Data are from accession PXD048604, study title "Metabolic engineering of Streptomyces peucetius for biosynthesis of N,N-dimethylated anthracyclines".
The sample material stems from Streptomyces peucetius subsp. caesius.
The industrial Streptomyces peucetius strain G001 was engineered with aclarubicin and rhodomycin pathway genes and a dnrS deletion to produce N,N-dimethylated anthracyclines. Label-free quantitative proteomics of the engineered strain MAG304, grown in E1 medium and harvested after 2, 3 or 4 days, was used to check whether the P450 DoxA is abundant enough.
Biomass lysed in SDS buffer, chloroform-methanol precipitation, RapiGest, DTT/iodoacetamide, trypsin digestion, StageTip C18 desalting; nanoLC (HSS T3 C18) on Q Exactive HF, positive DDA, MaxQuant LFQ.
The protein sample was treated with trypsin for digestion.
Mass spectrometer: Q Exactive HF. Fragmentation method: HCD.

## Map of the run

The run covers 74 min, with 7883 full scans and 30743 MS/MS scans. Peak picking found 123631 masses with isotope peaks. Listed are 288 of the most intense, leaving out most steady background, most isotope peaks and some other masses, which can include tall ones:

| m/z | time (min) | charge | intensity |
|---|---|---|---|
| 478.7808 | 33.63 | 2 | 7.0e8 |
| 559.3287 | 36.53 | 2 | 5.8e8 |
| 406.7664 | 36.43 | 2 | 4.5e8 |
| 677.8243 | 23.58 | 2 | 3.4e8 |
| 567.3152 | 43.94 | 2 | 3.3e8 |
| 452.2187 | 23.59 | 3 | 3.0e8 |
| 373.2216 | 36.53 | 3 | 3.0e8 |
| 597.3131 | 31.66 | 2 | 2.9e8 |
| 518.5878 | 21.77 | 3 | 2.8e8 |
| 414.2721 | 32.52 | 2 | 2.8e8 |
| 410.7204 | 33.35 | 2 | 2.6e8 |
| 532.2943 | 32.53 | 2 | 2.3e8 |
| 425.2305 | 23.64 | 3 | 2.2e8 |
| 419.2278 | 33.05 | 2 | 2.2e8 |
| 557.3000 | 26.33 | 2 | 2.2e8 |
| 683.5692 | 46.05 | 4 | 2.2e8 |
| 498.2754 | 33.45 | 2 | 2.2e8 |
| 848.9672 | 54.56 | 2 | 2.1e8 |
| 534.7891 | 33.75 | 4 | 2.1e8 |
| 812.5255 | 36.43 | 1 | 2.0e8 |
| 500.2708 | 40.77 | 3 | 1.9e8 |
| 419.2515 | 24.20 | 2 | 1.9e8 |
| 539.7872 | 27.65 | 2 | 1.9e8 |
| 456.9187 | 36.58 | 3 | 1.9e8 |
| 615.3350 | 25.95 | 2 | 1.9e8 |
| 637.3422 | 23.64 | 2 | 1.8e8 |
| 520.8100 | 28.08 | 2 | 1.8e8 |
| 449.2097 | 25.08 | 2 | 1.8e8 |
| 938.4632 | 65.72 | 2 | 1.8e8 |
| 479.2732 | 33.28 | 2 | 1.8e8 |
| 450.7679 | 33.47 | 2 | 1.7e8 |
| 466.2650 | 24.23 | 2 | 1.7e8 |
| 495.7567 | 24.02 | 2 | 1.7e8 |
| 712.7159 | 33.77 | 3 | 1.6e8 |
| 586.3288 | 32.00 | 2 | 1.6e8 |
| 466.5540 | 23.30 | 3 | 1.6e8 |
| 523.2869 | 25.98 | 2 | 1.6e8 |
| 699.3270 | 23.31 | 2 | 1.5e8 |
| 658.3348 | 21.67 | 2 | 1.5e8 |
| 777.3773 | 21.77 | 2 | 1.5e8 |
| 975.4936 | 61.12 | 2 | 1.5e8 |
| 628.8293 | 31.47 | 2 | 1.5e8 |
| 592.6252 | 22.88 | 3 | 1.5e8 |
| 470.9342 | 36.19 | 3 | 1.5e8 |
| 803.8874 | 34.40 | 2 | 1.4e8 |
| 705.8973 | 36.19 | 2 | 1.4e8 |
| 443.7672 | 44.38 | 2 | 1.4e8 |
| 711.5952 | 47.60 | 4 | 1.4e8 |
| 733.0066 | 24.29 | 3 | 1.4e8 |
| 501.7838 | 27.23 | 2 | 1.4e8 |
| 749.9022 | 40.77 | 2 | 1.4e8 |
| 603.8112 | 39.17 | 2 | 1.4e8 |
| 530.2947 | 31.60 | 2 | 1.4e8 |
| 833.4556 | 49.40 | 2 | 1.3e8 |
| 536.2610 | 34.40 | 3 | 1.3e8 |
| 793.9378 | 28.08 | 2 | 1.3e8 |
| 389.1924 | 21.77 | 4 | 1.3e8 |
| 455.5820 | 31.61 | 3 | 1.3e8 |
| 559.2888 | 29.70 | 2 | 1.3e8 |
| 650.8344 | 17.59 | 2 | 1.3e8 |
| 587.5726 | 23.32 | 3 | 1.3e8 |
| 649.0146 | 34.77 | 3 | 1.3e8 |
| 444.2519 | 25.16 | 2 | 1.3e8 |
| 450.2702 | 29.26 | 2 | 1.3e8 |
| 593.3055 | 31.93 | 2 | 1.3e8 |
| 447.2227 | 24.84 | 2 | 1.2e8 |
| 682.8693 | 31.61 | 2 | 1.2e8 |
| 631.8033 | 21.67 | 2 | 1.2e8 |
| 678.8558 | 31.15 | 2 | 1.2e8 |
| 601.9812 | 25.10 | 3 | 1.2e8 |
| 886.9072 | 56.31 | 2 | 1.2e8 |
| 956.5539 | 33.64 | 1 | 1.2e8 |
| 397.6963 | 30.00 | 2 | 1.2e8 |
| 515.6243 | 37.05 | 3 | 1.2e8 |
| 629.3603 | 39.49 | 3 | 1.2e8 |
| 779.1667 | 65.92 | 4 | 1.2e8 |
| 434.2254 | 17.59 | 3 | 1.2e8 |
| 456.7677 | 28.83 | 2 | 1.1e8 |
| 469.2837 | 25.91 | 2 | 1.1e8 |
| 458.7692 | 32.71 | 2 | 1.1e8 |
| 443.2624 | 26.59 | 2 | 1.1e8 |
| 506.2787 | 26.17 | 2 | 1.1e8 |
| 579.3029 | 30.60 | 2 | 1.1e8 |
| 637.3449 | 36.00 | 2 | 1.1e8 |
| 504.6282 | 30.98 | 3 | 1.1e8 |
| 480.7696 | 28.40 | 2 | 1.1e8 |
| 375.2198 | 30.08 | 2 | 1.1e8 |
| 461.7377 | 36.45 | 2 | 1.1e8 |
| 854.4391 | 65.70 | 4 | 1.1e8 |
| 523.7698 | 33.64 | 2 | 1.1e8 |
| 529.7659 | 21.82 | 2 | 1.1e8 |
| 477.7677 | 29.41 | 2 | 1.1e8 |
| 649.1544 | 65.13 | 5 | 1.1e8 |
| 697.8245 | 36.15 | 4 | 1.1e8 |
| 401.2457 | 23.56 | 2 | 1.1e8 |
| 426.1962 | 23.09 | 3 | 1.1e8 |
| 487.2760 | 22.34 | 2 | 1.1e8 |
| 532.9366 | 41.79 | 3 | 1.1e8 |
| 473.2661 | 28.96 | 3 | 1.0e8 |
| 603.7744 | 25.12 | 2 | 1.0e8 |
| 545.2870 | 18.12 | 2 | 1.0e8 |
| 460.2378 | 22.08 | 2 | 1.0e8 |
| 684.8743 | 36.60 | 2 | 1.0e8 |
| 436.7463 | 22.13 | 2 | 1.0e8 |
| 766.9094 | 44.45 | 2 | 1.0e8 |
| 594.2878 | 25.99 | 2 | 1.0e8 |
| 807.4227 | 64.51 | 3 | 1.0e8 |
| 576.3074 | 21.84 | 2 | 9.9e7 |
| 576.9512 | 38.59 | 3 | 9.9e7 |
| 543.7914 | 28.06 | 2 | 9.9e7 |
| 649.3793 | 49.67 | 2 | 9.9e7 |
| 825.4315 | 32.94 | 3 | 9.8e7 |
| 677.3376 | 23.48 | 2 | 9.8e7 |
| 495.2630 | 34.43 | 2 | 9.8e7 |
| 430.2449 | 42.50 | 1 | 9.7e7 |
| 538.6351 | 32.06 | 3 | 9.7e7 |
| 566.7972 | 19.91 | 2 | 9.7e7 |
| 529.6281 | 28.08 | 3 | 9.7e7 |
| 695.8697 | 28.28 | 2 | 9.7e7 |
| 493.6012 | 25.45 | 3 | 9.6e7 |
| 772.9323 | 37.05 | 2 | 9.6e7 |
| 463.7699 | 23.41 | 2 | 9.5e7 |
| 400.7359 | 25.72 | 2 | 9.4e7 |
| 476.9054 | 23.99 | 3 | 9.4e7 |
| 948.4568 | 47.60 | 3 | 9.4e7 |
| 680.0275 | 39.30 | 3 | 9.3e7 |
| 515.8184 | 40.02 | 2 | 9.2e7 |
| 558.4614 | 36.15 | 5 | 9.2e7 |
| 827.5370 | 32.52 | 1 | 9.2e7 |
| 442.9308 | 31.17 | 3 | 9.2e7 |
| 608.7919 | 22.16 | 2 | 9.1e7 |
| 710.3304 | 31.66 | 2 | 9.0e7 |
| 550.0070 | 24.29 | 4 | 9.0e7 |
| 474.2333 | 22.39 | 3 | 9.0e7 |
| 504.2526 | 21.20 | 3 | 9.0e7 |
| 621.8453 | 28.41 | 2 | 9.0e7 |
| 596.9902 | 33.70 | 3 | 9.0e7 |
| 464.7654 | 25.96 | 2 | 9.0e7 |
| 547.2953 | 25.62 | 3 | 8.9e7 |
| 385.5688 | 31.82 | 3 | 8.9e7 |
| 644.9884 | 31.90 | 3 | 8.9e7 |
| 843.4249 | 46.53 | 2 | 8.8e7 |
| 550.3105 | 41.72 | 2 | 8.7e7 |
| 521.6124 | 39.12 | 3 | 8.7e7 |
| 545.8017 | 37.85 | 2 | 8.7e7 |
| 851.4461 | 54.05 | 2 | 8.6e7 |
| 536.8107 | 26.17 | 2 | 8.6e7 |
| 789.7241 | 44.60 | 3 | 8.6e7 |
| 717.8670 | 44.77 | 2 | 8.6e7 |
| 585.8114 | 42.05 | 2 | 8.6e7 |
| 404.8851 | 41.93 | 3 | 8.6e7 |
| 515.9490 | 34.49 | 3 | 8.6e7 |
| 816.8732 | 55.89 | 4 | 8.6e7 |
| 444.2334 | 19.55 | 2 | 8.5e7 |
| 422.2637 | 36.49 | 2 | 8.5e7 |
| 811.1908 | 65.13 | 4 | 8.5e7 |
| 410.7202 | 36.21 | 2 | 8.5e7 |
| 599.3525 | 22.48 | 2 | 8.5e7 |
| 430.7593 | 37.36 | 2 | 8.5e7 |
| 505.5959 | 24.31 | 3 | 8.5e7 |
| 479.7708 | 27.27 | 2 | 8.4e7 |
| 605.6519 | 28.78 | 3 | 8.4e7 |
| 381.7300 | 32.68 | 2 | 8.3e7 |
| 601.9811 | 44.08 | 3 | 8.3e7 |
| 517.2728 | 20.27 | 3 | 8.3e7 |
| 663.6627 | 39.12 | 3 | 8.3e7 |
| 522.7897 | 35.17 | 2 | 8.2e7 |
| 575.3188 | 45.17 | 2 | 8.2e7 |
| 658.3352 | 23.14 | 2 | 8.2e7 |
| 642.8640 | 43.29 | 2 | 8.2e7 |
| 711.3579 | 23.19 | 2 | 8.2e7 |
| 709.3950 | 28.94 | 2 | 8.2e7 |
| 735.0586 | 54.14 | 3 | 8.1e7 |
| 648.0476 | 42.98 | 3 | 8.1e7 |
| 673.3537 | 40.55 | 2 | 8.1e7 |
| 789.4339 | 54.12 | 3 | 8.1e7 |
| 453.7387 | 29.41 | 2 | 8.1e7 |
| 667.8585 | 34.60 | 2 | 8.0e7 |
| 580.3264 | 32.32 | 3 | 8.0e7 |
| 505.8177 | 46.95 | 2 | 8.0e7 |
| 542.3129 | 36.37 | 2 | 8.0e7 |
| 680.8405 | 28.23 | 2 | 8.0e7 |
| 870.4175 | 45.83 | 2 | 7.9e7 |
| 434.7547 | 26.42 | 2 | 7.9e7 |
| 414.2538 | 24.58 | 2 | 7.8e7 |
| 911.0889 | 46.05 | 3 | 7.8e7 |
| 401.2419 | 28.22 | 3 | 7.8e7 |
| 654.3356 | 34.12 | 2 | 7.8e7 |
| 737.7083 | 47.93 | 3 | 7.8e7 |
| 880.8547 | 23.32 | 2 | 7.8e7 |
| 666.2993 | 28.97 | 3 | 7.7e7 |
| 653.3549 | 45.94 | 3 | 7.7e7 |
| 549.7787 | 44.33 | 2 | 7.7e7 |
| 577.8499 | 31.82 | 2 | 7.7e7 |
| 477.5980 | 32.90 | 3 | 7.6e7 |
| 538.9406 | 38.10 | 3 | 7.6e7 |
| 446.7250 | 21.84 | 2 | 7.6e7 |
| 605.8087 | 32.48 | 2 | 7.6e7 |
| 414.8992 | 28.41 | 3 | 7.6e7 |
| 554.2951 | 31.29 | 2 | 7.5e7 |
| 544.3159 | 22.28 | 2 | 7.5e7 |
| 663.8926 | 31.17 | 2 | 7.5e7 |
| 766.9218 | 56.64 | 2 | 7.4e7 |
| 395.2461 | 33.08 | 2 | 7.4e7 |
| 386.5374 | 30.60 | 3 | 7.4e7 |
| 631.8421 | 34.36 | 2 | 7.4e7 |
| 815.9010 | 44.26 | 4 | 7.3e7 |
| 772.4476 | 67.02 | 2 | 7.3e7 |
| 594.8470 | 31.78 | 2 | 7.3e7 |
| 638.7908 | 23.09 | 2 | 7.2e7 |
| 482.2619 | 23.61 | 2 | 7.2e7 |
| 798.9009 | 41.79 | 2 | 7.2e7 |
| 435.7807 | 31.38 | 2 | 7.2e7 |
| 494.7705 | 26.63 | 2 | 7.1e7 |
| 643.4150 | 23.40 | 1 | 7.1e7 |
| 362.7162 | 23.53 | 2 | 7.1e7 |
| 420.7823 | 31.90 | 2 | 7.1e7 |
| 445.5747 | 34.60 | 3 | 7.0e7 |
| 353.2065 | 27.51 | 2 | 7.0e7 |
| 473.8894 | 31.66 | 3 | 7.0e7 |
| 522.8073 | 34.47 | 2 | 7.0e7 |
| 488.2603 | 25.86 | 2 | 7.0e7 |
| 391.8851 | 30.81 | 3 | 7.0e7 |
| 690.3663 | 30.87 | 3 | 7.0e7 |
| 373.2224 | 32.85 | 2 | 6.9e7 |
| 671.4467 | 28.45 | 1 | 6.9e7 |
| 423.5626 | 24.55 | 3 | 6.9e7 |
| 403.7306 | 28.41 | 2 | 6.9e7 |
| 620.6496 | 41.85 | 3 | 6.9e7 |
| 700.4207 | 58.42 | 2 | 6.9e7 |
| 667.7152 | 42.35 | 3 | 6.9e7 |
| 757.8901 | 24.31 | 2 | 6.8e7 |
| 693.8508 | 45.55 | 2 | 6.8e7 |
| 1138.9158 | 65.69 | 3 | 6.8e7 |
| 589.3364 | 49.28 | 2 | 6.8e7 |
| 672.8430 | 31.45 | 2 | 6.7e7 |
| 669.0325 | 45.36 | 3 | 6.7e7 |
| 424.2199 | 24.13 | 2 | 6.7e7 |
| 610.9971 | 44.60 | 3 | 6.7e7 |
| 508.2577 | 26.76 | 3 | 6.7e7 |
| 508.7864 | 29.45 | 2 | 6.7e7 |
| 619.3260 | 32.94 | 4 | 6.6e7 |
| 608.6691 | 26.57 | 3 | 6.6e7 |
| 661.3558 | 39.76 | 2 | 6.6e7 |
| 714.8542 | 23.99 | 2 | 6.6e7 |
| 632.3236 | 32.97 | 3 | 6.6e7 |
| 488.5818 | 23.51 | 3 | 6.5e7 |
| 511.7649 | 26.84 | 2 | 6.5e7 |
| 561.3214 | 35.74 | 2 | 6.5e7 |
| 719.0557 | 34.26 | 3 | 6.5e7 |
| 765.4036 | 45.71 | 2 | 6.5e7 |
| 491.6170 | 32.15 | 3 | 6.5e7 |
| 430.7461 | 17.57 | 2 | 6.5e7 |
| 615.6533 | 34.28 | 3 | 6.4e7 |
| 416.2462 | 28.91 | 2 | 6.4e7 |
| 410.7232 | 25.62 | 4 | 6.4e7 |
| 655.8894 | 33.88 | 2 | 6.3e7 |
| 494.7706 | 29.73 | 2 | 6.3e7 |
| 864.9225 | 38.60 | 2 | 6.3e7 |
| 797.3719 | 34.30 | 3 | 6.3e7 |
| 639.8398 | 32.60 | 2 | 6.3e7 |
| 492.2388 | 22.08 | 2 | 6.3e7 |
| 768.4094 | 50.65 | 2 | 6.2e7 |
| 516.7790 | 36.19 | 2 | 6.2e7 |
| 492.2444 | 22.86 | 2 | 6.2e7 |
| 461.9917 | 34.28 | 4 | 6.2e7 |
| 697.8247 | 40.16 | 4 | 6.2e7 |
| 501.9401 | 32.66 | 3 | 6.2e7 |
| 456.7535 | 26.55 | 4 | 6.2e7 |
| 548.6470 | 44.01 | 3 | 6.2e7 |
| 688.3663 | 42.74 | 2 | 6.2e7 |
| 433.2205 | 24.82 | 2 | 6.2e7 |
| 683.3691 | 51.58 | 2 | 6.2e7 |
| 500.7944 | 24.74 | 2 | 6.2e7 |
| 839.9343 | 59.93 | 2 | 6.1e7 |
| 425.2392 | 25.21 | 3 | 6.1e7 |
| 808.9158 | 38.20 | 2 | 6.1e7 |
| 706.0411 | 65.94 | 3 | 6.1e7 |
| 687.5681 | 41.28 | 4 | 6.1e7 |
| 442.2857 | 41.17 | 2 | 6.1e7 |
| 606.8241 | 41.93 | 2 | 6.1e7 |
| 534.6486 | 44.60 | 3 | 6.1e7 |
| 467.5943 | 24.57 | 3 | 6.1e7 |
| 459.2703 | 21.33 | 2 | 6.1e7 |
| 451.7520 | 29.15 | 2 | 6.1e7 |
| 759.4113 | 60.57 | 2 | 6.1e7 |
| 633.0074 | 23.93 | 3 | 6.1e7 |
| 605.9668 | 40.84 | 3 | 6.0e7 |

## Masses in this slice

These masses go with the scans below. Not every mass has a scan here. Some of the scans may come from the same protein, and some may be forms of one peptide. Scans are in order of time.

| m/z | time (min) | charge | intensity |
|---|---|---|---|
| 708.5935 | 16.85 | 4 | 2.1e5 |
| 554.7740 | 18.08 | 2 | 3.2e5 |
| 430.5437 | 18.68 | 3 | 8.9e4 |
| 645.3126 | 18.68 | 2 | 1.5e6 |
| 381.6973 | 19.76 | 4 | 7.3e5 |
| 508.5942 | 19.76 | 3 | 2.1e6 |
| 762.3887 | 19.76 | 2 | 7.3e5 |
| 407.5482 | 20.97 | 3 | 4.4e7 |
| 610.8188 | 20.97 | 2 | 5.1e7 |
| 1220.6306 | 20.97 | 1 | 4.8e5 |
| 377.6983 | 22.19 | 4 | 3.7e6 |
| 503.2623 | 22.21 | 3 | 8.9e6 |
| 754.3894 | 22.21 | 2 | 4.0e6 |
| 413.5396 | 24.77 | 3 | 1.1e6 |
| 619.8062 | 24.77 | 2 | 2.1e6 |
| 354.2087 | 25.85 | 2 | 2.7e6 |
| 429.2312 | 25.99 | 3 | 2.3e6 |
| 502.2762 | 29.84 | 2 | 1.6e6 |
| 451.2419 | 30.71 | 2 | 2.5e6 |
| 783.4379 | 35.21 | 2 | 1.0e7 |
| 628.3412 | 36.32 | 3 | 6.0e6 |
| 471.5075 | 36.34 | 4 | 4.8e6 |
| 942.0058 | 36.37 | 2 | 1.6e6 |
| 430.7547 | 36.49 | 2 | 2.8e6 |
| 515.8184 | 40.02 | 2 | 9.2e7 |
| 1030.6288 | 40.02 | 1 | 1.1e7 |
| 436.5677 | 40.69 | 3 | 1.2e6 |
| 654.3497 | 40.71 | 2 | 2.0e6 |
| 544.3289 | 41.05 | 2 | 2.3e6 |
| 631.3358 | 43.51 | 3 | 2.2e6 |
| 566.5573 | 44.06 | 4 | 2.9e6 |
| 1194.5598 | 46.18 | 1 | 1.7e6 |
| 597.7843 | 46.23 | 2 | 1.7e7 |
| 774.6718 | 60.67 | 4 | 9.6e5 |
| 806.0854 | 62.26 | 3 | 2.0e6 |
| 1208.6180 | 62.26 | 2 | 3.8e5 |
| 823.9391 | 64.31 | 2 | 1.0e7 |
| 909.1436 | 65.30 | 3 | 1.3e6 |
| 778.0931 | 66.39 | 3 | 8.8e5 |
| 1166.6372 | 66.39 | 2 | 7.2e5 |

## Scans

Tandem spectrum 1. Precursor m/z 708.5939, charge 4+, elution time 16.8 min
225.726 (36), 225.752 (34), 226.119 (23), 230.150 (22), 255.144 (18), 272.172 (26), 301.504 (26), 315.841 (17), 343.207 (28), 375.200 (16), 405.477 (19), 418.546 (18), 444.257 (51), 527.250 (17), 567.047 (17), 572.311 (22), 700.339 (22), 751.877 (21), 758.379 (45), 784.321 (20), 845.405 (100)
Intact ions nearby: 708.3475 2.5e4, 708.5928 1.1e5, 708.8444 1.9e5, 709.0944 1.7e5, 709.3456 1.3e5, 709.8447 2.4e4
Peaks accounted for: none
Candidate sequences: not identified

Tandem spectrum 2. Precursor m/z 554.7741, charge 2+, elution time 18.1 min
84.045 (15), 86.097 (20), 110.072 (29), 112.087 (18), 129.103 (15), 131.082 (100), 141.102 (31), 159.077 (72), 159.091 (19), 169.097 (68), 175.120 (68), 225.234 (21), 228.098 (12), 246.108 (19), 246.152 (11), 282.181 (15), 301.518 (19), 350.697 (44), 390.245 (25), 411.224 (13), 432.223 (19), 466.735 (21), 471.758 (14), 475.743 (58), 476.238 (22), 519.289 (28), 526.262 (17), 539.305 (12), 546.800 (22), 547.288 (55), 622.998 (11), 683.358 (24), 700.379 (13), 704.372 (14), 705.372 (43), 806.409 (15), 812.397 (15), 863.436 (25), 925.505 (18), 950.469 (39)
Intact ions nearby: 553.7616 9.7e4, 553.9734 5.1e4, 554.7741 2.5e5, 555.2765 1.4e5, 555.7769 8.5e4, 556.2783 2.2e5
Peaks accounted for:
- 175.120: y1 +R
- 390.245: y3 +SK
- 519.289: y4 +E
- 705.372: y5 +W
- 806.409: y6 +T
- 863.436: y7 +G
- 432.223: y7++
- 950.469: y8 +S
- 475.743: y8++
- 159.077: b2 +SA
- 246.108: b3 +S
- 466.735: y8-H2O++
- 228.098: b3-H2O
- 131.082: a2
- 84.045: immonium E-H2O
- 112.087: immonium R-NH3
- 159.091: immonium W
Candidate sequences:
- SASGTWESKR, probability 99%
From: L-ectoine synthase (ectC, A0ABY6I3A1)

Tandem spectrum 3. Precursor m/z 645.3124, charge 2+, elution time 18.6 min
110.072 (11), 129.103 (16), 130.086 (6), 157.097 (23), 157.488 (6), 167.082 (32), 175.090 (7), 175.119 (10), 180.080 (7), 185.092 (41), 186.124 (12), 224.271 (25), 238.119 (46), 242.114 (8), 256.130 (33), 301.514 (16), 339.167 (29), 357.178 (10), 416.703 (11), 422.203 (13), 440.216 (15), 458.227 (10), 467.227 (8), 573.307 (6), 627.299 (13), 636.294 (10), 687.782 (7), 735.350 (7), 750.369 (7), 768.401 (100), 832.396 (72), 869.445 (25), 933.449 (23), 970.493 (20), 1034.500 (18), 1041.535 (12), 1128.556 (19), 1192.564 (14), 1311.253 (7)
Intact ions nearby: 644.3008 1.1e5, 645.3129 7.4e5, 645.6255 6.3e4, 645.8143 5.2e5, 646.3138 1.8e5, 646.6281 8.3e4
Peaks accounted for:
- 175.119: y1 +R
- 735.350: y7
- 832.396: y8 +P
- 416.703: y8++
- 933.449: y9 +T
- 467.227: y9++
- 1034.500: y10 +T
- 1192.564: y12 +SA
- 185.092: b2 +PS
- 256.130: b3 +A
- 357.178: b4 +T
- 458.227: b5 +T
- 768.401: y8-CH4SO
- 869.445: y9-CH4SO
- 970.493: y10-CH4SO
- 1041.535: y11-CH4SO
- 167.082: b2-H2O
- 238.119: b3-H2O
- 339.167: b4-H2O
- 440.216: b5-H2O
- 157.097: a2
Candidate sequences:
- PSATTPTM(+15.99)SAGPR, probability 99%

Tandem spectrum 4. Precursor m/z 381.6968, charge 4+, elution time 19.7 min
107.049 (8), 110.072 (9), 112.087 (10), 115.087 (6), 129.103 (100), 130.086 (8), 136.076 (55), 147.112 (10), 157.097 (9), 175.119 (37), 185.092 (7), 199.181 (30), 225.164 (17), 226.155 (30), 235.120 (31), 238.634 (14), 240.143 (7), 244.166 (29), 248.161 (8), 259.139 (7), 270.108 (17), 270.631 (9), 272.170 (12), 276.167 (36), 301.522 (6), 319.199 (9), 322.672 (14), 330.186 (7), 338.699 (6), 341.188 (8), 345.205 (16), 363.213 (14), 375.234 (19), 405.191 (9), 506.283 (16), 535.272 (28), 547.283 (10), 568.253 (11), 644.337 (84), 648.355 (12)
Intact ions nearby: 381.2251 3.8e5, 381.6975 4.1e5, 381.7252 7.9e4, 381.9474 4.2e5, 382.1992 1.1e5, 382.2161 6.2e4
Peaks accounted for:
- 175.119: y1 +R
- 276.167: y2 +T
- 375.234: y3 +V
- 547.283: y5 +GD
- 644.337: y6 +P
- 322.672: y6++
- 405.191: b3 +M(+15.99)RT
- 568.253: b4 +Y
- 259.139: y2-NH3
- 270.108: int. PGD
- 112.087: immonium R-NH3
- 136.076: immonium Y
Candidate sequences:
- M(+15.99)RTYSPKPGDVTR, probability 99%
From: Large ribosomal subunit protein uL13 (rplM, A0ABY6IAY3)

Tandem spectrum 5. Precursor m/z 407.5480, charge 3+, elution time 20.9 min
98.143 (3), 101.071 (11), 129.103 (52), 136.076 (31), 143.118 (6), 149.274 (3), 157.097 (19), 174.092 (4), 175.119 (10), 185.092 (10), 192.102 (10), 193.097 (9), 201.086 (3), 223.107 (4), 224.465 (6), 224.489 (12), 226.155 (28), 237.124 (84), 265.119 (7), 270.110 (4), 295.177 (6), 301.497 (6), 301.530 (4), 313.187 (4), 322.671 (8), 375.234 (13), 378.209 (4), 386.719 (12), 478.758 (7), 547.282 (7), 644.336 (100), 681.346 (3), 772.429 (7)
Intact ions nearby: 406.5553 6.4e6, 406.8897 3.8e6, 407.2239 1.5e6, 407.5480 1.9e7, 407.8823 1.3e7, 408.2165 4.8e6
Compared with scan 4, this peptide measures about 303.14 Da lighter. Shared peaks include scan 4's y1, y3, y5, y6 and y6++. Moved by the same mass: that scan's b4 to 265.119 (b2 here).
Peaks accounted for:
- 175.119: y1 +R
- 375.234: y3 +VT
- 547.282: y5 +GD
- 644.336: y6 +P
- 322.671: y6++
- 772.429: y7 +K
- 386.719: y7++
- 478.758: y9++ +SP
- 265.119: b2 +TY
- 378.209: y7-NH3++
- 237.124: a2
- 157.097: int. SP-CO
- 185.092: int. SP
- 226.155: int. PK
- 270.110: int. PGD
- 295.177: int. SPK-H2O
- 313.187: int. SPK
- 136.076: immonium Y
Candidate sequences:
- TYSPKPGDVTR, probability 99%
From: Large ribosomal subunit protein uL13 (rplM, A0ABY6IAY3)

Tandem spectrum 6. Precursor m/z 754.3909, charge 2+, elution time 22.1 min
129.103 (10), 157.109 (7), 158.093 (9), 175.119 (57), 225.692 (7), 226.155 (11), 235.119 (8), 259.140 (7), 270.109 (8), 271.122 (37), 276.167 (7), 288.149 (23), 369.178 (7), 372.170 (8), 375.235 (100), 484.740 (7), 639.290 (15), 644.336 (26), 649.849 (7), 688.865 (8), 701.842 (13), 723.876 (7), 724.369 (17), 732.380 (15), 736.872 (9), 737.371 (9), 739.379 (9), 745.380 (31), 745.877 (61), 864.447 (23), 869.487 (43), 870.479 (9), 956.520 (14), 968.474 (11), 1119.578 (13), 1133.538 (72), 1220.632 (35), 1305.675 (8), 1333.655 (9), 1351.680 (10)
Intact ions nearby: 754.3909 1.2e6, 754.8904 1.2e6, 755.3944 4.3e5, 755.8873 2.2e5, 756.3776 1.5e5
Against scan 4, this peptide measures about 15.99 Da lighter. Shared peaks include scan 4's y1, y2, y3 and y6.
Peaks accounted for:
- 175.119: y1 +R
- 276.167: y2 +T
- 375.235: y3 +V
- 644.336: y6 +PGD
- 869.487: y8 +PK
- 956.520: y9 +S
- 1119.578: y10 +Y
- 1220.632: y11 +T
- 688.865: y12++ +R
- 288.149: b2 +MR
- 639.290: b5 +TYS
- 864.447: b7 +PK
- 1133.538: b10 +PGD
- 1333.655: b12 +VT
- 157.109: y1-H2O
- 158.093: y1-NH3
- 259.140: y2-NH3
- 271.122: b2-NH3
- 372.170: b3-NH3
- 745.380: prec-H2O++
- 745.877: prec-NH3++
- 226.155: int. PK
- 270.109: int. PGD
- 369.178: int. PGDV
Candidate sequences:
- MRTYSPKPGDVTR, probability 99%
From: Large ribosomal subunit protein uL13 (rplM, A0ABY6IAY3)

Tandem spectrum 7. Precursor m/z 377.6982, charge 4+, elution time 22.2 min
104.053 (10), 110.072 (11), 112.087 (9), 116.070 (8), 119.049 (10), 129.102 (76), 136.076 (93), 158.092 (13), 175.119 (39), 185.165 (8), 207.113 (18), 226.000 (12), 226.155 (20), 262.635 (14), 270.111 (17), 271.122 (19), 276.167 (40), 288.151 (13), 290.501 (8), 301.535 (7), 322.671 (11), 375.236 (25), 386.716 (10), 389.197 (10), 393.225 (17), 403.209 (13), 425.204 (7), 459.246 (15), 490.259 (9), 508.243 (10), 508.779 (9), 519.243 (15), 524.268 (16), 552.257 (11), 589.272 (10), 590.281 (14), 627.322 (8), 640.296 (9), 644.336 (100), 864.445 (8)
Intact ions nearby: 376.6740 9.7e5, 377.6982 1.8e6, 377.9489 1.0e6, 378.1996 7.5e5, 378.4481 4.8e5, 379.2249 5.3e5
The same neutral mass as scan 6, in a different charge state and at about the same time. The peaks in common include scan 6's b2, b7, y1, y2, y3 and y6.
Peaks accounted for:
- 175.119: y1 +R
- 276.167: y2 +T
- 375.236: y3 +V
- 490.259: y4 +D
- 644.336: y6 +PG
- 322.671: y6++
- 386.716: y7++ +K
- 290.501: y8+++ +P
- 288.151: b2 +MR
- 389.197: b3 +T
- 552.257: b4 +Y
- 864.445: b7 +SPK
- 158.092: y1-NH3
- 627.322: y6-NH3
- 271.122: b2-NH3
- 524.268: a4
- 226.155: int. PK
- 270.111: int. PGD
- 104.053: immonium M
- 112.087: immonium R-NH3
- 136.076: immonium Y
Candidate sequences:
- MRTYSPKPGDVTR, probability 99%
From: Large ribosomal subunit protein uL13 (rplM, A0ABY6IAY3)

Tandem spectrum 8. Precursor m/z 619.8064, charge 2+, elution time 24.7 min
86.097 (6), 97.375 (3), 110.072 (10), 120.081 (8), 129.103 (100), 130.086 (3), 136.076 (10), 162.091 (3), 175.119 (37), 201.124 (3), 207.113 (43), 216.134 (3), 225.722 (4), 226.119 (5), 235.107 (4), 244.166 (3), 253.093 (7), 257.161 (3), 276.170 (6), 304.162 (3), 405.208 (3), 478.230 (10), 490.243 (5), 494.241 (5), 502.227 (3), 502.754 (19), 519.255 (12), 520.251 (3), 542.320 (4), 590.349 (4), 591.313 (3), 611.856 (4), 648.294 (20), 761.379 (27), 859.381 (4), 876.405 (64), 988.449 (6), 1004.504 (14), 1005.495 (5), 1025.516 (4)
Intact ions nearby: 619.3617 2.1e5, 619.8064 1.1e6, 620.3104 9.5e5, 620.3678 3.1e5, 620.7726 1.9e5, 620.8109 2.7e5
Peaks accounted for:
- 175.119: y1 +R
- 304.162: y2 +E
- 405.208: y3 +T
- 519.255: y4 +N
- 648.294: y5 +E
- 761.379: y6 +I
- 876.405: y7 +D
- 1004.504: y8 +K
- 502.754: y8++
- 235.107: b2 +SF
- 478.230: b4 +KD
- 591.313: b5 +I
- 502.227: y4-NH3
- 859.381: y7-NH3
- 494.241: y8-NH3++
- 207.113: a2
- 276.170: int. FK
- 86.097: immonium L/I
- 120.081: immonium F
Candidate sequences:
- SFKDIENTER, probability 99%
From: L-ectoine synthase (ectC, A0ABY6I3A1)

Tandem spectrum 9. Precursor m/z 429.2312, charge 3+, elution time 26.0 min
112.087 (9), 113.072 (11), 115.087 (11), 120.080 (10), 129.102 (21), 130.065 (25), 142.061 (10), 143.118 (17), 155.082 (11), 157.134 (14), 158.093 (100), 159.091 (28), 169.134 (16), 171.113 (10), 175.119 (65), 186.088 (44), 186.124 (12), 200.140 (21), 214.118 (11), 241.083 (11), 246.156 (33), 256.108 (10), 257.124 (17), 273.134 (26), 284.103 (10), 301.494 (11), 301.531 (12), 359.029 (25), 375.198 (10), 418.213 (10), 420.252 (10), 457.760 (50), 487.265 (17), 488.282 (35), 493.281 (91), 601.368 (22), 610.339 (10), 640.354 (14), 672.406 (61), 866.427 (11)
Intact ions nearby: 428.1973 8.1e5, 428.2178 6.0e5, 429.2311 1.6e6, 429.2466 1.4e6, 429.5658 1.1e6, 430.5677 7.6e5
Peaks accounted for:
- 175.119: y1 +R
- 246.156: y2 +A
- 457.760: y9++
- 493.281: y10++ +A
- 158.093: y1-NH3
- 640.354: y6-NH3
- 420.252: y8-H2O++
- 284.103: b2-NH3
- 273.134: a2
- 143.118: int. VA-CO
- 171.113: int. VA
- 112.087: immonium R-NH3
- 159.091: immonium W
Candidate sequences:
- NWAGTVASRPAR, probability 80%
From: FAD-binding protein (OGH68_27955, A0ABY6IGU8), if the peptide is right

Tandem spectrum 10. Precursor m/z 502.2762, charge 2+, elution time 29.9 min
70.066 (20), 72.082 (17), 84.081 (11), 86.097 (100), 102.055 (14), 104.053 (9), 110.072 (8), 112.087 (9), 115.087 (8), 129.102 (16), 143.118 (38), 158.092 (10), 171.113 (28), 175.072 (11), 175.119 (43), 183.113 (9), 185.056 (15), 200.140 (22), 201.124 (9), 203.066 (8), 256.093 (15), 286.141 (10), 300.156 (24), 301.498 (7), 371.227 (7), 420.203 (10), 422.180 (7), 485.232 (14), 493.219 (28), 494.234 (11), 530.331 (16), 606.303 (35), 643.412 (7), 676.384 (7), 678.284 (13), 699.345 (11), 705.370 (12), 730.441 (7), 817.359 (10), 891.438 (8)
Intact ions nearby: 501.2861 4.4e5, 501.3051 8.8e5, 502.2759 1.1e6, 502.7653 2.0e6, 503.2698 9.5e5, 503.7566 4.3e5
Peaks accounted for:
- 530.331: y5
- 643.412: y6 +I
- 730.441: y7 +S
- 203.066: b2 +DS
- 129.102: y1-H2O
- 371.227: y3-NH3
- 185.056: b2-H2O
- 256.093: b3-H2O
- 175.072: a2
- 84.081: immonium K-NH3
- 86.097: immonium L/I
Candidate sequences:
- DSASIAAQIK, probability 90%
From: FAD-binding protein (OGH68_27955, A0ABY6IGU8)
Likely co-fragmented peptide: LGEVLASC(+57.02)R (2+, m/z 502.77): b2 171.113, y1 175.119, b3 300.156, y3 422.180, y4 493.219, y5 606.303, y6 705.370, y8 891.438

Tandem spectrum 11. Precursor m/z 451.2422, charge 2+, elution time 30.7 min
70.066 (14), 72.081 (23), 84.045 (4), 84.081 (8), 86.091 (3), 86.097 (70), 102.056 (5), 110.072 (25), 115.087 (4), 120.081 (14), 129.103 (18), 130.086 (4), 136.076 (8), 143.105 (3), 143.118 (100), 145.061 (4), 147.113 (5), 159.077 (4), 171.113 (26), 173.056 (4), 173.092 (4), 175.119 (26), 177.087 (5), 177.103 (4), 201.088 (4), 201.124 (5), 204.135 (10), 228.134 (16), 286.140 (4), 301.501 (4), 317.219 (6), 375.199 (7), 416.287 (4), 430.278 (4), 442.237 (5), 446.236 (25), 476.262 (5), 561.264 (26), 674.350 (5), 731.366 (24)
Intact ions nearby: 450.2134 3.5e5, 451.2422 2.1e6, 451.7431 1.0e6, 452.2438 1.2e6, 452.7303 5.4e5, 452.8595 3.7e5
Peaks accounted for:
- 175.119: y1 +R
- 375.199: y3 +AE
- 446.236: y4 +A
- 561.264: y5 +D
- 674.350: y6 +L
- 731.366: y7 +G
- 171.113: b2 +GL
- 228.134: b3 +G
- 143.118: a2
- 442.237: prec-H2O++
- 173.092: int. AE-CO
- 201.088: int. AE
- 286.140: int. GLD
- 84.045: immonium E-H2O
- 86.097: immonium L/I
- 102.056: immonium E
Candidate sequences:
- GLGLDAAER, probability 99%

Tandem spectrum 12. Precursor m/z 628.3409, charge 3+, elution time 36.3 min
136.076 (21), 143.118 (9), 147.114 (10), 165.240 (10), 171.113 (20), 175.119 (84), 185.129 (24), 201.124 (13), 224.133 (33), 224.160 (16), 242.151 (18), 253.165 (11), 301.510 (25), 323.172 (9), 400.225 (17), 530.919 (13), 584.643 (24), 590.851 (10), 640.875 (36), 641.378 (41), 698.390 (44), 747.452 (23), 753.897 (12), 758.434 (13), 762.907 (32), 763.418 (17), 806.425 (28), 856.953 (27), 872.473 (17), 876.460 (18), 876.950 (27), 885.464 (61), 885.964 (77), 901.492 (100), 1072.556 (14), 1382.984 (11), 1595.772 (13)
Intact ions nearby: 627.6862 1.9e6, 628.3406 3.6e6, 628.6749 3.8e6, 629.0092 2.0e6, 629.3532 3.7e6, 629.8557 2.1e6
Peaks accounted for:
- 175.119: y1 +R
- 747.452: y6
- 640.875: y10++
- 698.390: y11++ +D
- 762.907: y12++ +E
- 806.425: y13++ +S
- 856.953: y14++ +T
- 885.464: y15++ +G
- 171.113: b2 +IG
- 876.460: y15-H2O++
- 876.950: y15-NH3++
- 143.118: a2
- 185.129: int. LA
- 136.076: immonium Y
- 641.378: y10++ 13C
- 885.964: y15++ 13C
Candidate sequences:
- IGTSEDTYIRPLAYKR, probability 99%

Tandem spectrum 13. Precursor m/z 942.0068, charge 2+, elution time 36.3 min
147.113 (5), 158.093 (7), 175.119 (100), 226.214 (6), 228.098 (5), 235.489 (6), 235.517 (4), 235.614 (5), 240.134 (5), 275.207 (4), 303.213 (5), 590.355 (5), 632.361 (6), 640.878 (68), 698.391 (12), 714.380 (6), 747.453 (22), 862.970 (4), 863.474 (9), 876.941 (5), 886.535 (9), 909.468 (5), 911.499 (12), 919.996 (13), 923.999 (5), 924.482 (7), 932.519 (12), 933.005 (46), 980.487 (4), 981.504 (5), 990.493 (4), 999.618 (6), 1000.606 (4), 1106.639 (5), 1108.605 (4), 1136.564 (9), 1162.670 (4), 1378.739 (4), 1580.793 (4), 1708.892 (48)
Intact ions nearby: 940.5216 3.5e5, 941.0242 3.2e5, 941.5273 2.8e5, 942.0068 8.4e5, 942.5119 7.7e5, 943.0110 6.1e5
Same neutral mass as scan 12, in a different charge state and at about the same time. Recurring here: that scan's y1, y6, y10++ and y11++.
Peaks accounted for:
- 175.119: y1 +R
- 303.213: y2 +K
- 747.453: y6
- 590.355: y9++ +YIR
- 640.878: y10++ +T
- 698.391: y11++ +D
- 1136.564: b10
- 1580.793: b14
- 1708.892: b15 +K
- 158.093: y1-NH3
- 999.618: y8-NH3
- 1162.670: y9-NH3
- 632.361: y10-NH3++
- 1378.739: y11-NH3
- 933.005: prec-H2O++
Candidate sequences:
- IGTSEDTYIRPLAYKR, probability 90%

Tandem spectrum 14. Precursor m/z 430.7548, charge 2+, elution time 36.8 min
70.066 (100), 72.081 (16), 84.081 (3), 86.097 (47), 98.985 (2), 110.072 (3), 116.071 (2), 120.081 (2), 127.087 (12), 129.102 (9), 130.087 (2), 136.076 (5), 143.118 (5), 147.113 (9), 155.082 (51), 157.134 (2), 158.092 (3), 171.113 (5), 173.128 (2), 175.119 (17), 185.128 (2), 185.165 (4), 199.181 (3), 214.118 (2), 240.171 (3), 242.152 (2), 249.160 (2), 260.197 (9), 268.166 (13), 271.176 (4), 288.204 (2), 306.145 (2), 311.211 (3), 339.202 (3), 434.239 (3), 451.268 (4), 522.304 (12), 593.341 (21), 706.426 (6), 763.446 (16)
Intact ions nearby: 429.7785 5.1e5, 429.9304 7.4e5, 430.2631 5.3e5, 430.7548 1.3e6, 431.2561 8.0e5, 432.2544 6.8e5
Peaks accounted for:
- 175.119: y1 +R
- 288.204: y2 +L
- 451.268: y3 +Y
- 522.304: y4 +A
- 593.341: y5 +A
- 706.426: y6 +L
- 763.446: y7 +G
- 155.082: b2 +PG
- 268.166: b3 +L
- 339.202: b4 +A
- 158.092: y1-NH3
- 271.176: y2-NH3
- 434.239: y3-NH3
- 127.087: a2
- 240.171: a3
- 311.211: a4
- 143.118: int. GL-CO
- 157.134: int. LA-CO
- 171.113: int. GL
- 185.128: int. LA
- 242.152: int. GLA
- 306.145: int. AAY
- 70.066: immonium P
- 86.097: immonium L/I
- 136.076: immonium Y
Candidate sequences:
- PGLAAYLR, probability 90%

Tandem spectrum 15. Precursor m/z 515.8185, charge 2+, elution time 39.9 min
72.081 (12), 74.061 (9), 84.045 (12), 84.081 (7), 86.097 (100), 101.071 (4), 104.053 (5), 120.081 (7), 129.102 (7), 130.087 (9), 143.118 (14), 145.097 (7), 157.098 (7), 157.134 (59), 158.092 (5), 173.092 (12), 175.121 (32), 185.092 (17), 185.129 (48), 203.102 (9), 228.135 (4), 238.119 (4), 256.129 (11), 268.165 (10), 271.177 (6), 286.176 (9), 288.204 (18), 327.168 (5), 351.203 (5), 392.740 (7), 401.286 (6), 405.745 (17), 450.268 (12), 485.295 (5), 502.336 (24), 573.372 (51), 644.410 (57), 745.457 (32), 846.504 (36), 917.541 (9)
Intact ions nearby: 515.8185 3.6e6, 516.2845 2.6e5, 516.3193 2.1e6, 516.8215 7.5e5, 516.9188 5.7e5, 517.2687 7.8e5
Peaks accounted for:
- 175.121: y1 +R
- 288.204: y2 +L
- 401.286: y3 +L
- 502.336: y4 +T
- 573.372: y5 +A
- 644.410: y6 +A
- 745.457: y7 +T
- 846.504: y8 +T
- 917.541: y9 +A
- 185.129: b2 +LA
- 286.176: b3 +T
- 158.092: y1-NH3
- 271.177: y2-NH3
- 450.268: y9-H2O++
- 268.165: b3-H2O
- 157.134: a2
- 145.097: int. AT-CO
- 173.092: int. AT
- 185.092: int. TT-H2O
- 203.102: int. TT
- 74.061: immonium T
- 86.097: immonium L/I
Candidate sequences:
- LATTAATLLR, probability 99%
From: Large ribosomal subunit protein uL13 (rplM, A0ABY6IAY3)

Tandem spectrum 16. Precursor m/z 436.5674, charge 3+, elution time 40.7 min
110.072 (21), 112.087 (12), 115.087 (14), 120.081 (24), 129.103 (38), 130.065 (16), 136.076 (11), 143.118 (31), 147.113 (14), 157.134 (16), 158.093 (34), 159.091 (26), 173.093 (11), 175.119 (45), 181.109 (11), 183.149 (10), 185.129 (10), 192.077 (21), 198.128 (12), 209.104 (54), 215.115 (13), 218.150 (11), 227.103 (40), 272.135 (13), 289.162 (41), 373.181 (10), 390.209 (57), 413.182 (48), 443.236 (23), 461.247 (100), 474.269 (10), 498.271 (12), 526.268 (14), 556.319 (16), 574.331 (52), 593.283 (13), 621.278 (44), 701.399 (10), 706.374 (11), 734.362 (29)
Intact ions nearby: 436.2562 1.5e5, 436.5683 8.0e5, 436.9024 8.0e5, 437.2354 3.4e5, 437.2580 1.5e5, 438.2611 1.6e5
Peaks accounted for:
- 175.119: y1 +R
- 289.162: y3 +GG
- 390.209: y4 +T
- 461.247: y5 +A
- 574.331: y6 +L
- 209.104: b2 +AH
- 621.278: b5 +PEW
- 734.362: b6 +I
- 158.093: y1-NH3
- 215.115: y2-NH3
- 272.135: y3-NH3
- 373.181: y4-NH3
- 443.236: y5-H2O
- 556.319: y6-H2O
- 181.109: a2
- 593.283: a5
- 157.134: int. LA-CO
- 173.093: int. AT
- 185.129: int. LA
- 227.103: int. PE
- 413.182: int. PEW
- 526.268: int. PEWI
- 110.072: immonium H
- 112.087: immonium R-NH3
- 159.091: immonium W
Candidate sequences:
- AHPEWILATGGR, probability 99%

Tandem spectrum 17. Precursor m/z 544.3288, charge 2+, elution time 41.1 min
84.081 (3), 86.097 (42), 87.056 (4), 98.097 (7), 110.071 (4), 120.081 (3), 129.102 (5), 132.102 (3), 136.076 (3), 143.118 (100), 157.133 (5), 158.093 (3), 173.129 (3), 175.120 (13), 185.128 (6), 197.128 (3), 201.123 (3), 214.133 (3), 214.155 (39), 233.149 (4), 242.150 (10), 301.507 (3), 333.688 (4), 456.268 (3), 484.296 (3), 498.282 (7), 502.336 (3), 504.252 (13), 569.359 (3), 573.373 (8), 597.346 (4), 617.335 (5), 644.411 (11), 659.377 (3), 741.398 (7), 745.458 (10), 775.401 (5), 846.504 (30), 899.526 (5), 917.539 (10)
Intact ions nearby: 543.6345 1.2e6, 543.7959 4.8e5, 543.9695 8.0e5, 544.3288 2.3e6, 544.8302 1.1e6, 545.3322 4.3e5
Relative to scan 15, this peptide measures about 57.02 Da heavier. Shared peaks include scan 15's y1, y4, y5, y6, y7, y8 and y9. Moved by the same mass: scan 15's b2 to 242.150.
Peaks accounted for:
- 175.120: y1 +R
- 502.336: y4 +TLL
- 573.373: y5 +A
- 644.411: y6 +A
- 745.458: y7 +T
- 846.504: y8 +T
- 917.539: y9 +A
- 242.150: b2 +(+57.02)-LA
- 158.093: y1-NH3
- 899.526: y9-H2O
- 143.118: a1
- 214.155: a2
- 86.097: immonium L/I
Candidate sequences:
- (+57.02)-LATTAATLLR, probability 90%
From: Large ribosomal subunit protein uL13 (rplM, A0ABY6IAY3)

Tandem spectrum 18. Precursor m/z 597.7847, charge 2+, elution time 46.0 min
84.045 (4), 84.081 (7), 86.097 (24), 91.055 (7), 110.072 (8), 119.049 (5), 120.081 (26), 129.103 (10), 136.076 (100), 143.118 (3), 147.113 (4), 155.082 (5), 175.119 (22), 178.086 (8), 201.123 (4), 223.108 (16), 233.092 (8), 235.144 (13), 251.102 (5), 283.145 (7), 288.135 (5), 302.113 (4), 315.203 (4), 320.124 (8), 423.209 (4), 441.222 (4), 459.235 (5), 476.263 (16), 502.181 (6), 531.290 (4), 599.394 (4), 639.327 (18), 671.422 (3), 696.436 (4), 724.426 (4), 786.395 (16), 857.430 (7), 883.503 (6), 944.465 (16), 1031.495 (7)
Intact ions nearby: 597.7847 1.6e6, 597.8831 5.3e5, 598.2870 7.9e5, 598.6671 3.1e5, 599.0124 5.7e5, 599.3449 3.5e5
Peaks accounted for:
- 175.119: y1 +R
- 476.263: y4 +GPF
- 639.327: y5 +Y
- 786.395: y6 +F
- 857.430: y7 +A
- 944.465: y8 +S
- 1031.495: y9 +S
- 251.102: b2 +YS
- 459.235: y4-NH3
- 233.092: b2-H2O
- 320.124: b3-H2O
- 223.108: a2
- 155.082: int. GP
- 120.081: immonium F
- 136.076: immonium Y
Candidate sequences:
- YSSAFYGPFR, probability 99%

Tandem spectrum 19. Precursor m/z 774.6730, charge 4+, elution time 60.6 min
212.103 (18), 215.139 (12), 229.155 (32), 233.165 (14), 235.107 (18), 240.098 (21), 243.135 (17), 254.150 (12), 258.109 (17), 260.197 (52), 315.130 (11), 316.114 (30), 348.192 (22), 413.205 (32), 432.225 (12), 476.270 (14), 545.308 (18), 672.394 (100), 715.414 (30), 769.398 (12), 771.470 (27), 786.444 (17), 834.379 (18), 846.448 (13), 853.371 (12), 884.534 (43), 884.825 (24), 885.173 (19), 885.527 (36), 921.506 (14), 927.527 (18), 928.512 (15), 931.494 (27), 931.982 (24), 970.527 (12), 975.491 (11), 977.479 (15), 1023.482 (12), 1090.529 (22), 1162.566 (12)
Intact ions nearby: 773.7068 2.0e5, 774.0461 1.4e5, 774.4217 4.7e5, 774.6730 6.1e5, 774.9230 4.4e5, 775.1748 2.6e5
Peaks accounted for: none
Candidate sequences: none found
Several fragments fit a peptide of similar m/z: MPSAVGYQPNLADEMGLLQER (3+, m/z 773.71): y4 545.308, y6 715.414, b8 834.379, y7 846.448, y8 975.491

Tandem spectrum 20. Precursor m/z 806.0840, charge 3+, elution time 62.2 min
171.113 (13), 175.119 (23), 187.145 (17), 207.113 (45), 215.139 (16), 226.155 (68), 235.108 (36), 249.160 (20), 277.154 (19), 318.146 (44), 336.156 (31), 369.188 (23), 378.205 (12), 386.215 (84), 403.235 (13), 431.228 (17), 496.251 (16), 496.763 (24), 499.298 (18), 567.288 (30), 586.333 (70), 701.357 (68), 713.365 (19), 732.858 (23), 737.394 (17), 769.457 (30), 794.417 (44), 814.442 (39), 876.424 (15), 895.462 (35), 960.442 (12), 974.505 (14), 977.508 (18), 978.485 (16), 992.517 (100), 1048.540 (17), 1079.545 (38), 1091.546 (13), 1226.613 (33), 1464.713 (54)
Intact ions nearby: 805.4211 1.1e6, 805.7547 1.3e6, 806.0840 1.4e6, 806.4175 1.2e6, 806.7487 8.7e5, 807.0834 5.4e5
Peaks accounted for:
- 175.119: y1 +R
- 496.251: y4 +ASY
- 567.288: y5 +A
- 737.394: y7 +GL
- 794.417: y8 +G
- 895.462: y9 +T
- 992.517: y10 +P
- 496.763: y10++
- 1079.545: y11 +S
- 1226.613: y12 +F
- 1091.546: b11
- 974.505: y10-H2O
- 960.442: b10-H2O
- 378.205: int. TLY
- 431.228: int. VFSP
Candidate sequences:
- AADGTLYNTALVFSPTGGLAASYR, probability 90%

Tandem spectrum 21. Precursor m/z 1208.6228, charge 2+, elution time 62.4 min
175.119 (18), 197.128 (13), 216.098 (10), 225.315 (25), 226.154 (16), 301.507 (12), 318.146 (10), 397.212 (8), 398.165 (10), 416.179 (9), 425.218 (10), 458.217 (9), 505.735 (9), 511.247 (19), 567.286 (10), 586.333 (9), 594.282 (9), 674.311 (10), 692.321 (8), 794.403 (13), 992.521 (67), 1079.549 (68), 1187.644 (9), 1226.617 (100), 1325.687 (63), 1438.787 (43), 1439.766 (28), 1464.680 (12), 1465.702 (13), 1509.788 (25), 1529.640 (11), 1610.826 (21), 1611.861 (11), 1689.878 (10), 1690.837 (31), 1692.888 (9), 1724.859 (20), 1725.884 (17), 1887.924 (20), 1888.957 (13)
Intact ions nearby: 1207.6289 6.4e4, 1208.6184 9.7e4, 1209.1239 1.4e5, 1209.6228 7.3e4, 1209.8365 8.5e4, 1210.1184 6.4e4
Same neutral mass as scan 20, at another charge and at about the same time. Shared peaks include scan 20's y1, y5, y8, y10, y11 and y12.
Peaks accounted for:
- 175.119: y1 +R
- 425.218: y3 +SY
- 567.286: y5 +AA
- 794.403: y8 +GGL
- 992.521: y10 +PT
- 1079.549: y11 +S
- 1226.617: y12 +F
- 1325.687: y13 +V
- 1438.787: y14 +L
- 1509.788: y15 +A
- 1610.826: y16 +T
- 1887.924: y18 +YN
- 416.179: b5
- 692.321: b7 +LY
- 398.165: b5-H2O
- 511.247: b6-H2O
- 674.311: b7-H2O
- 216.098: int. NT
Candidate sequences:
- AADGTLYNTALVFSPTGGLAASYR, probability 90%

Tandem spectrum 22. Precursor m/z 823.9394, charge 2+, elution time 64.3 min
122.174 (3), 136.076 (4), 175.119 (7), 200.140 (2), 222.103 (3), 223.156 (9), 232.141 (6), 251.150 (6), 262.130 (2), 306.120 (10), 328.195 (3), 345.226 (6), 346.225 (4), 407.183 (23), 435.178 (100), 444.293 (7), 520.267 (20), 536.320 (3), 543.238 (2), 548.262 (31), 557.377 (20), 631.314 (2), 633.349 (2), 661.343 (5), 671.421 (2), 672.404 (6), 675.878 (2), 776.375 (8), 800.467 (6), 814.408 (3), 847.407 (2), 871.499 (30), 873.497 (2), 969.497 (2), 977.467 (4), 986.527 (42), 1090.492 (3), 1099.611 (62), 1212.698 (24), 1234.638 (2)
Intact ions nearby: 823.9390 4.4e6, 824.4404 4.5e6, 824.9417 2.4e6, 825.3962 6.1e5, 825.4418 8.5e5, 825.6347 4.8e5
Peaks accounted for:
- 175.119: y1 +R
- 232.141: y2 +G
- 345.226: y3 +L
- 444.293: y4 +V
- 557.377: y5 +I
- 672.404: y6 +D
- 800.467: y7 +Q
- 871.499: y8 +A
- 986.527: y9 +D
- 1099.611: y10 +I
- 1212.698: y11 +I
- 435.178: b3 +(-17.03)-QWH
- 548.262: b4 +I
- 661.343: b5 +I
- 776.375: b6 +D
- 847.407: b7 +A
- 1090.492: b9 +QD
- 328.195: y3-NH3
- 969.497: y9-NH3
- 407.183: a3
- 520.267: a4
- 633.349: a5
- 223.156: int. HI-CO
- 251.150: int. HI
Candidate sequences:
- (-17.03)-QWHIIDAQDIVLGR, probability 99%
From: Large ribosomal subunit protein uL13 (rplM, A0ABY6IAY3)

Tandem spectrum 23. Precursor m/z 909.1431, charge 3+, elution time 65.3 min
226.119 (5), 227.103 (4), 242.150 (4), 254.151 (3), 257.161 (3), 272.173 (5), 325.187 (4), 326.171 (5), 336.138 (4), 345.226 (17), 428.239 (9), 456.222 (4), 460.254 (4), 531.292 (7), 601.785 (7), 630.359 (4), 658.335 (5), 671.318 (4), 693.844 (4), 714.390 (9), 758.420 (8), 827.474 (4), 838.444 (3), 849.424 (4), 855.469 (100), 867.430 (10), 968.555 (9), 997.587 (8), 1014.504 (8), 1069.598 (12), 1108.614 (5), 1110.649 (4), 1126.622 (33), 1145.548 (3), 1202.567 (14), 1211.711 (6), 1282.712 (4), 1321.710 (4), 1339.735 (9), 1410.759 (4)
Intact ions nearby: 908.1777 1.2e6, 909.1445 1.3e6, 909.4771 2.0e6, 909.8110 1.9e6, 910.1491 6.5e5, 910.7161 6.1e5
Peaks accounted for:
- 345.226: y3 +AVR
- 460.254: y4 +D
- 531.292: y5 +A
- 630.359: y6 +V
- 758.420: y8 +GA
- 855.469: y9 +P
- 428.239: y9++
- 968.555: y10 +L
- 1069.598: y11 +T
- 1126.622: y12 +G
- 1282.712: y14 +GV
- 1339.735: y15 +G
- 1410.759: y16 +A
- 456.222: b5
- 671.318: b8 +TGG
- 867.430: b10 +PV
- 1014.504: b11 +F
- 1145.548: b12 +M
- 1202.567: b13 +G
- 257.161: y2-NH3
- 838.444: y9-NH3
- 1108.614: y12-H2O
- 1321.710: y15-H2O
- 849.424: b10-H2O
- 226.119: int. PGA
- 242.150: int. GLA
- 254.151: int. GPV
- 325.187: int. PGAV
- 336.138: int. FMG
Candidate sequences:
- AAGQQTGGPVFMGLAGGVGTLPGAVADAVR, probability 99%

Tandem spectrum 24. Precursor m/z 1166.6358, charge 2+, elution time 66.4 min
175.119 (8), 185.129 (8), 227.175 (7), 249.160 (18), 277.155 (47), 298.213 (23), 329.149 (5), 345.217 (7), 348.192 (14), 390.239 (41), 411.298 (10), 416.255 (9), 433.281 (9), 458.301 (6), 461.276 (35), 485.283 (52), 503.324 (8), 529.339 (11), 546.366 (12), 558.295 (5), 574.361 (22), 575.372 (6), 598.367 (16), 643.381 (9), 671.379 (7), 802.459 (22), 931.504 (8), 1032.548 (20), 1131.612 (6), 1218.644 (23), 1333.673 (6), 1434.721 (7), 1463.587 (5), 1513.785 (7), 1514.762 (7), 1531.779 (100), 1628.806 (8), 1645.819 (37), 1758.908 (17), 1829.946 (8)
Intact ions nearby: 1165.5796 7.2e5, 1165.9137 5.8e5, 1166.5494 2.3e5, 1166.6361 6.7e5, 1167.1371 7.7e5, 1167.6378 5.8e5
Peaks accounted for:
- 175.119: y1 +R
- 485.283: y5
- 598.367: y6 +L
- 802.459: y8 +GF
- 931.504: y9 +E
- 1032.548: y10 +T
- 1131.612: y11 +V
- 1218.644: y12 +S
- 1333.673: y13 +D
- 1434.721: y14 +T
- 1531.779: y15 +P
- 1645.819: y16 +N
- 1758.908: y17 +L
- 1829.946: y18 +A
- 277.155: b2 +LY
- 390.239: b3 +L
- 503.324: b4 +L
- 574.361: b5 +A
- 1514.762: y15-NH3
- 1628.806: y16-NH3
- 1513.785: b14-NH3
- 249.160: a2
- 546.366: a5
- 185.129: int. LA
- 227.175: int. LL
- 298.213: int. LLA
- 411.298: int. LLAL
- 461.276: int. YLLA
Candidate sequences:
- LYLLALNPTDSVTEGFLPAAAR, probability 99%

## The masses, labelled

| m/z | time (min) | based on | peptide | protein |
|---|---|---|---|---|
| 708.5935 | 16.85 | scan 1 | unknown | - |
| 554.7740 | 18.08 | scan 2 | SASGTWESKR | ectC |
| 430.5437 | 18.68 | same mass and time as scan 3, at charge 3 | PSATTPTM(+15.99)SAGPR | - |
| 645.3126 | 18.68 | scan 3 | PSATTPTM(+15.99)SAGPR | - |
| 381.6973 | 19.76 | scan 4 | M(+15.99)RTYSPKPGDVTR | rplM |
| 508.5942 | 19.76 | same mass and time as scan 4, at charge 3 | M(+15.99)RTYSPKPGDVTR | rplM |
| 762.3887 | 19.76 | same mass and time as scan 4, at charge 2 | M(+15.99)RTYSPKPGDVTR | rplM |
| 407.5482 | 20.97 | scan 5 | TYSPKPGDVTR | rplM |
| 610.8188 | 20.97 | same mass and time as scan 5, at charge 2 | TYSPKPGDVTR | rplM |
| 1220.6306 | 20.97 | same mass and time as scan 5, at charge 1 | TYSPKPGDVTR | rplM |
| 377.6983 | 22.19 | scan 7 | MRTYSPKPGDVTR | rplM |
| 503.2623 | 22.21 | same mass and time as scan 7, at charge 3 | MRTYSPKPGDVTR | rplM |
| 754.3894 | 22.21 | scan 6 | MRTYSPKPGDVTR | rplM |
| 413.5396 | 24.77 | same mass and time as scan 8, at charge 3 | SFKDIENTER | ectC |
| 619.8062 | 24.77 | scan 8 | SFKDIENTER | ectC |
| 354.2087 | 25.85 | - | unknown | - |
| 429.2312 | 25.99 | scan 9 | NWAGTVASRPAR (uncertain) | FAD-binding protein (A0ABY6IGU8), if the peptide is right |
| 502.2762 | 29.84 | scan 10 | DSASIAAQIK | FAD-binding protein (A0ABY6IGU8) |
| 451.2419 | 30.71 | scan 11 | GLGLDAAER | - |
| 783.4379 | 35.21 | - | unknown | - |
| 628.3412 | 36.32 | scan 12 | IGTSEDTYIRPLAYKR | - |
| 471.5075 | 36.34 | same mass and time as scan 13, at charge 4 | IGTSEDTYIRPLAYKR | - |
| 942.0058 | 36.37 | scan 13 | IGTSEDTYIRPLAYKR | - |
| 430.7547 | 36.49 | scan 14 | PGLAAYLR | - |
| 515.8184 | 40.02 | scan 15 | LATTAATLLR | rplM |
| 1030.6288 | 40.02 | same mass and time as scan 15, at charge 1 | LATTAATLLR | rplM |
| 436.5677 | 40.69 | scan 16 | AHPEWILATGGR | - |
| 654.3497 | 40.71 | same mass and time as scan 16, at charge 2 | AHPEWILATGGR | - |
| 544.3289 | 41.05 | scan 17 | (+57.02)-LATTAATLLR | rplM |
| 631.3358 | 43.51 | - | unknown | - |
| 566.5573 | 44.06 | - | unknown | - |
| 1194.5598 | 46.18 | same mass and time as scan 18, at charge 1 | YSSAFYGPFR | - |
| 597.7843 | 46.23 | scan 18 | YSSAFYGPFR | - |
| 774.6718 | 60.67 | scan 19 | unknown | - |
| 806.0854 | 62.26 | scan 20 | AADGTLYNTALVFSPTGGLAASYR | - |
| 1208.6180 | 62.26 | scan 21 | AADGTLYNTALVFSPTGGLAASYR | - |
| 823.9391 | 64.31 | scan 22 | (-17.03)-QWHIIDAQDIVLGR | rplM |
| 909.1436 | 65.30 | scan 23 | AAGQQTGGPVFMGLAGGVGTLPGAVADAVR | - |
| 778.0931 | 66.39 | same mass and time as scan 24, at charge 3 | LYLLALNPTDSVTEGFLPAAAR | - |
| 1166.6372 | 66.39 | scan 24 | LYLLALNPTDSVTEGFLPAAAR | - |

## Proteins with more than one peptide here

- Scans 2 and 8: 2 peptides of L-ectoine synthase (ectC, A0ABY6I3A1). These scans cover residues 5-14 and 18-27 of its 132 residues.
- Scans 4, 5, 6, 7, 15, 17 and 22: 4 peptides of Large ribosomal subunit protein uL13 (rplM, A0ABY6IAY3). These scans cover residues 1-37 of its 147 residues.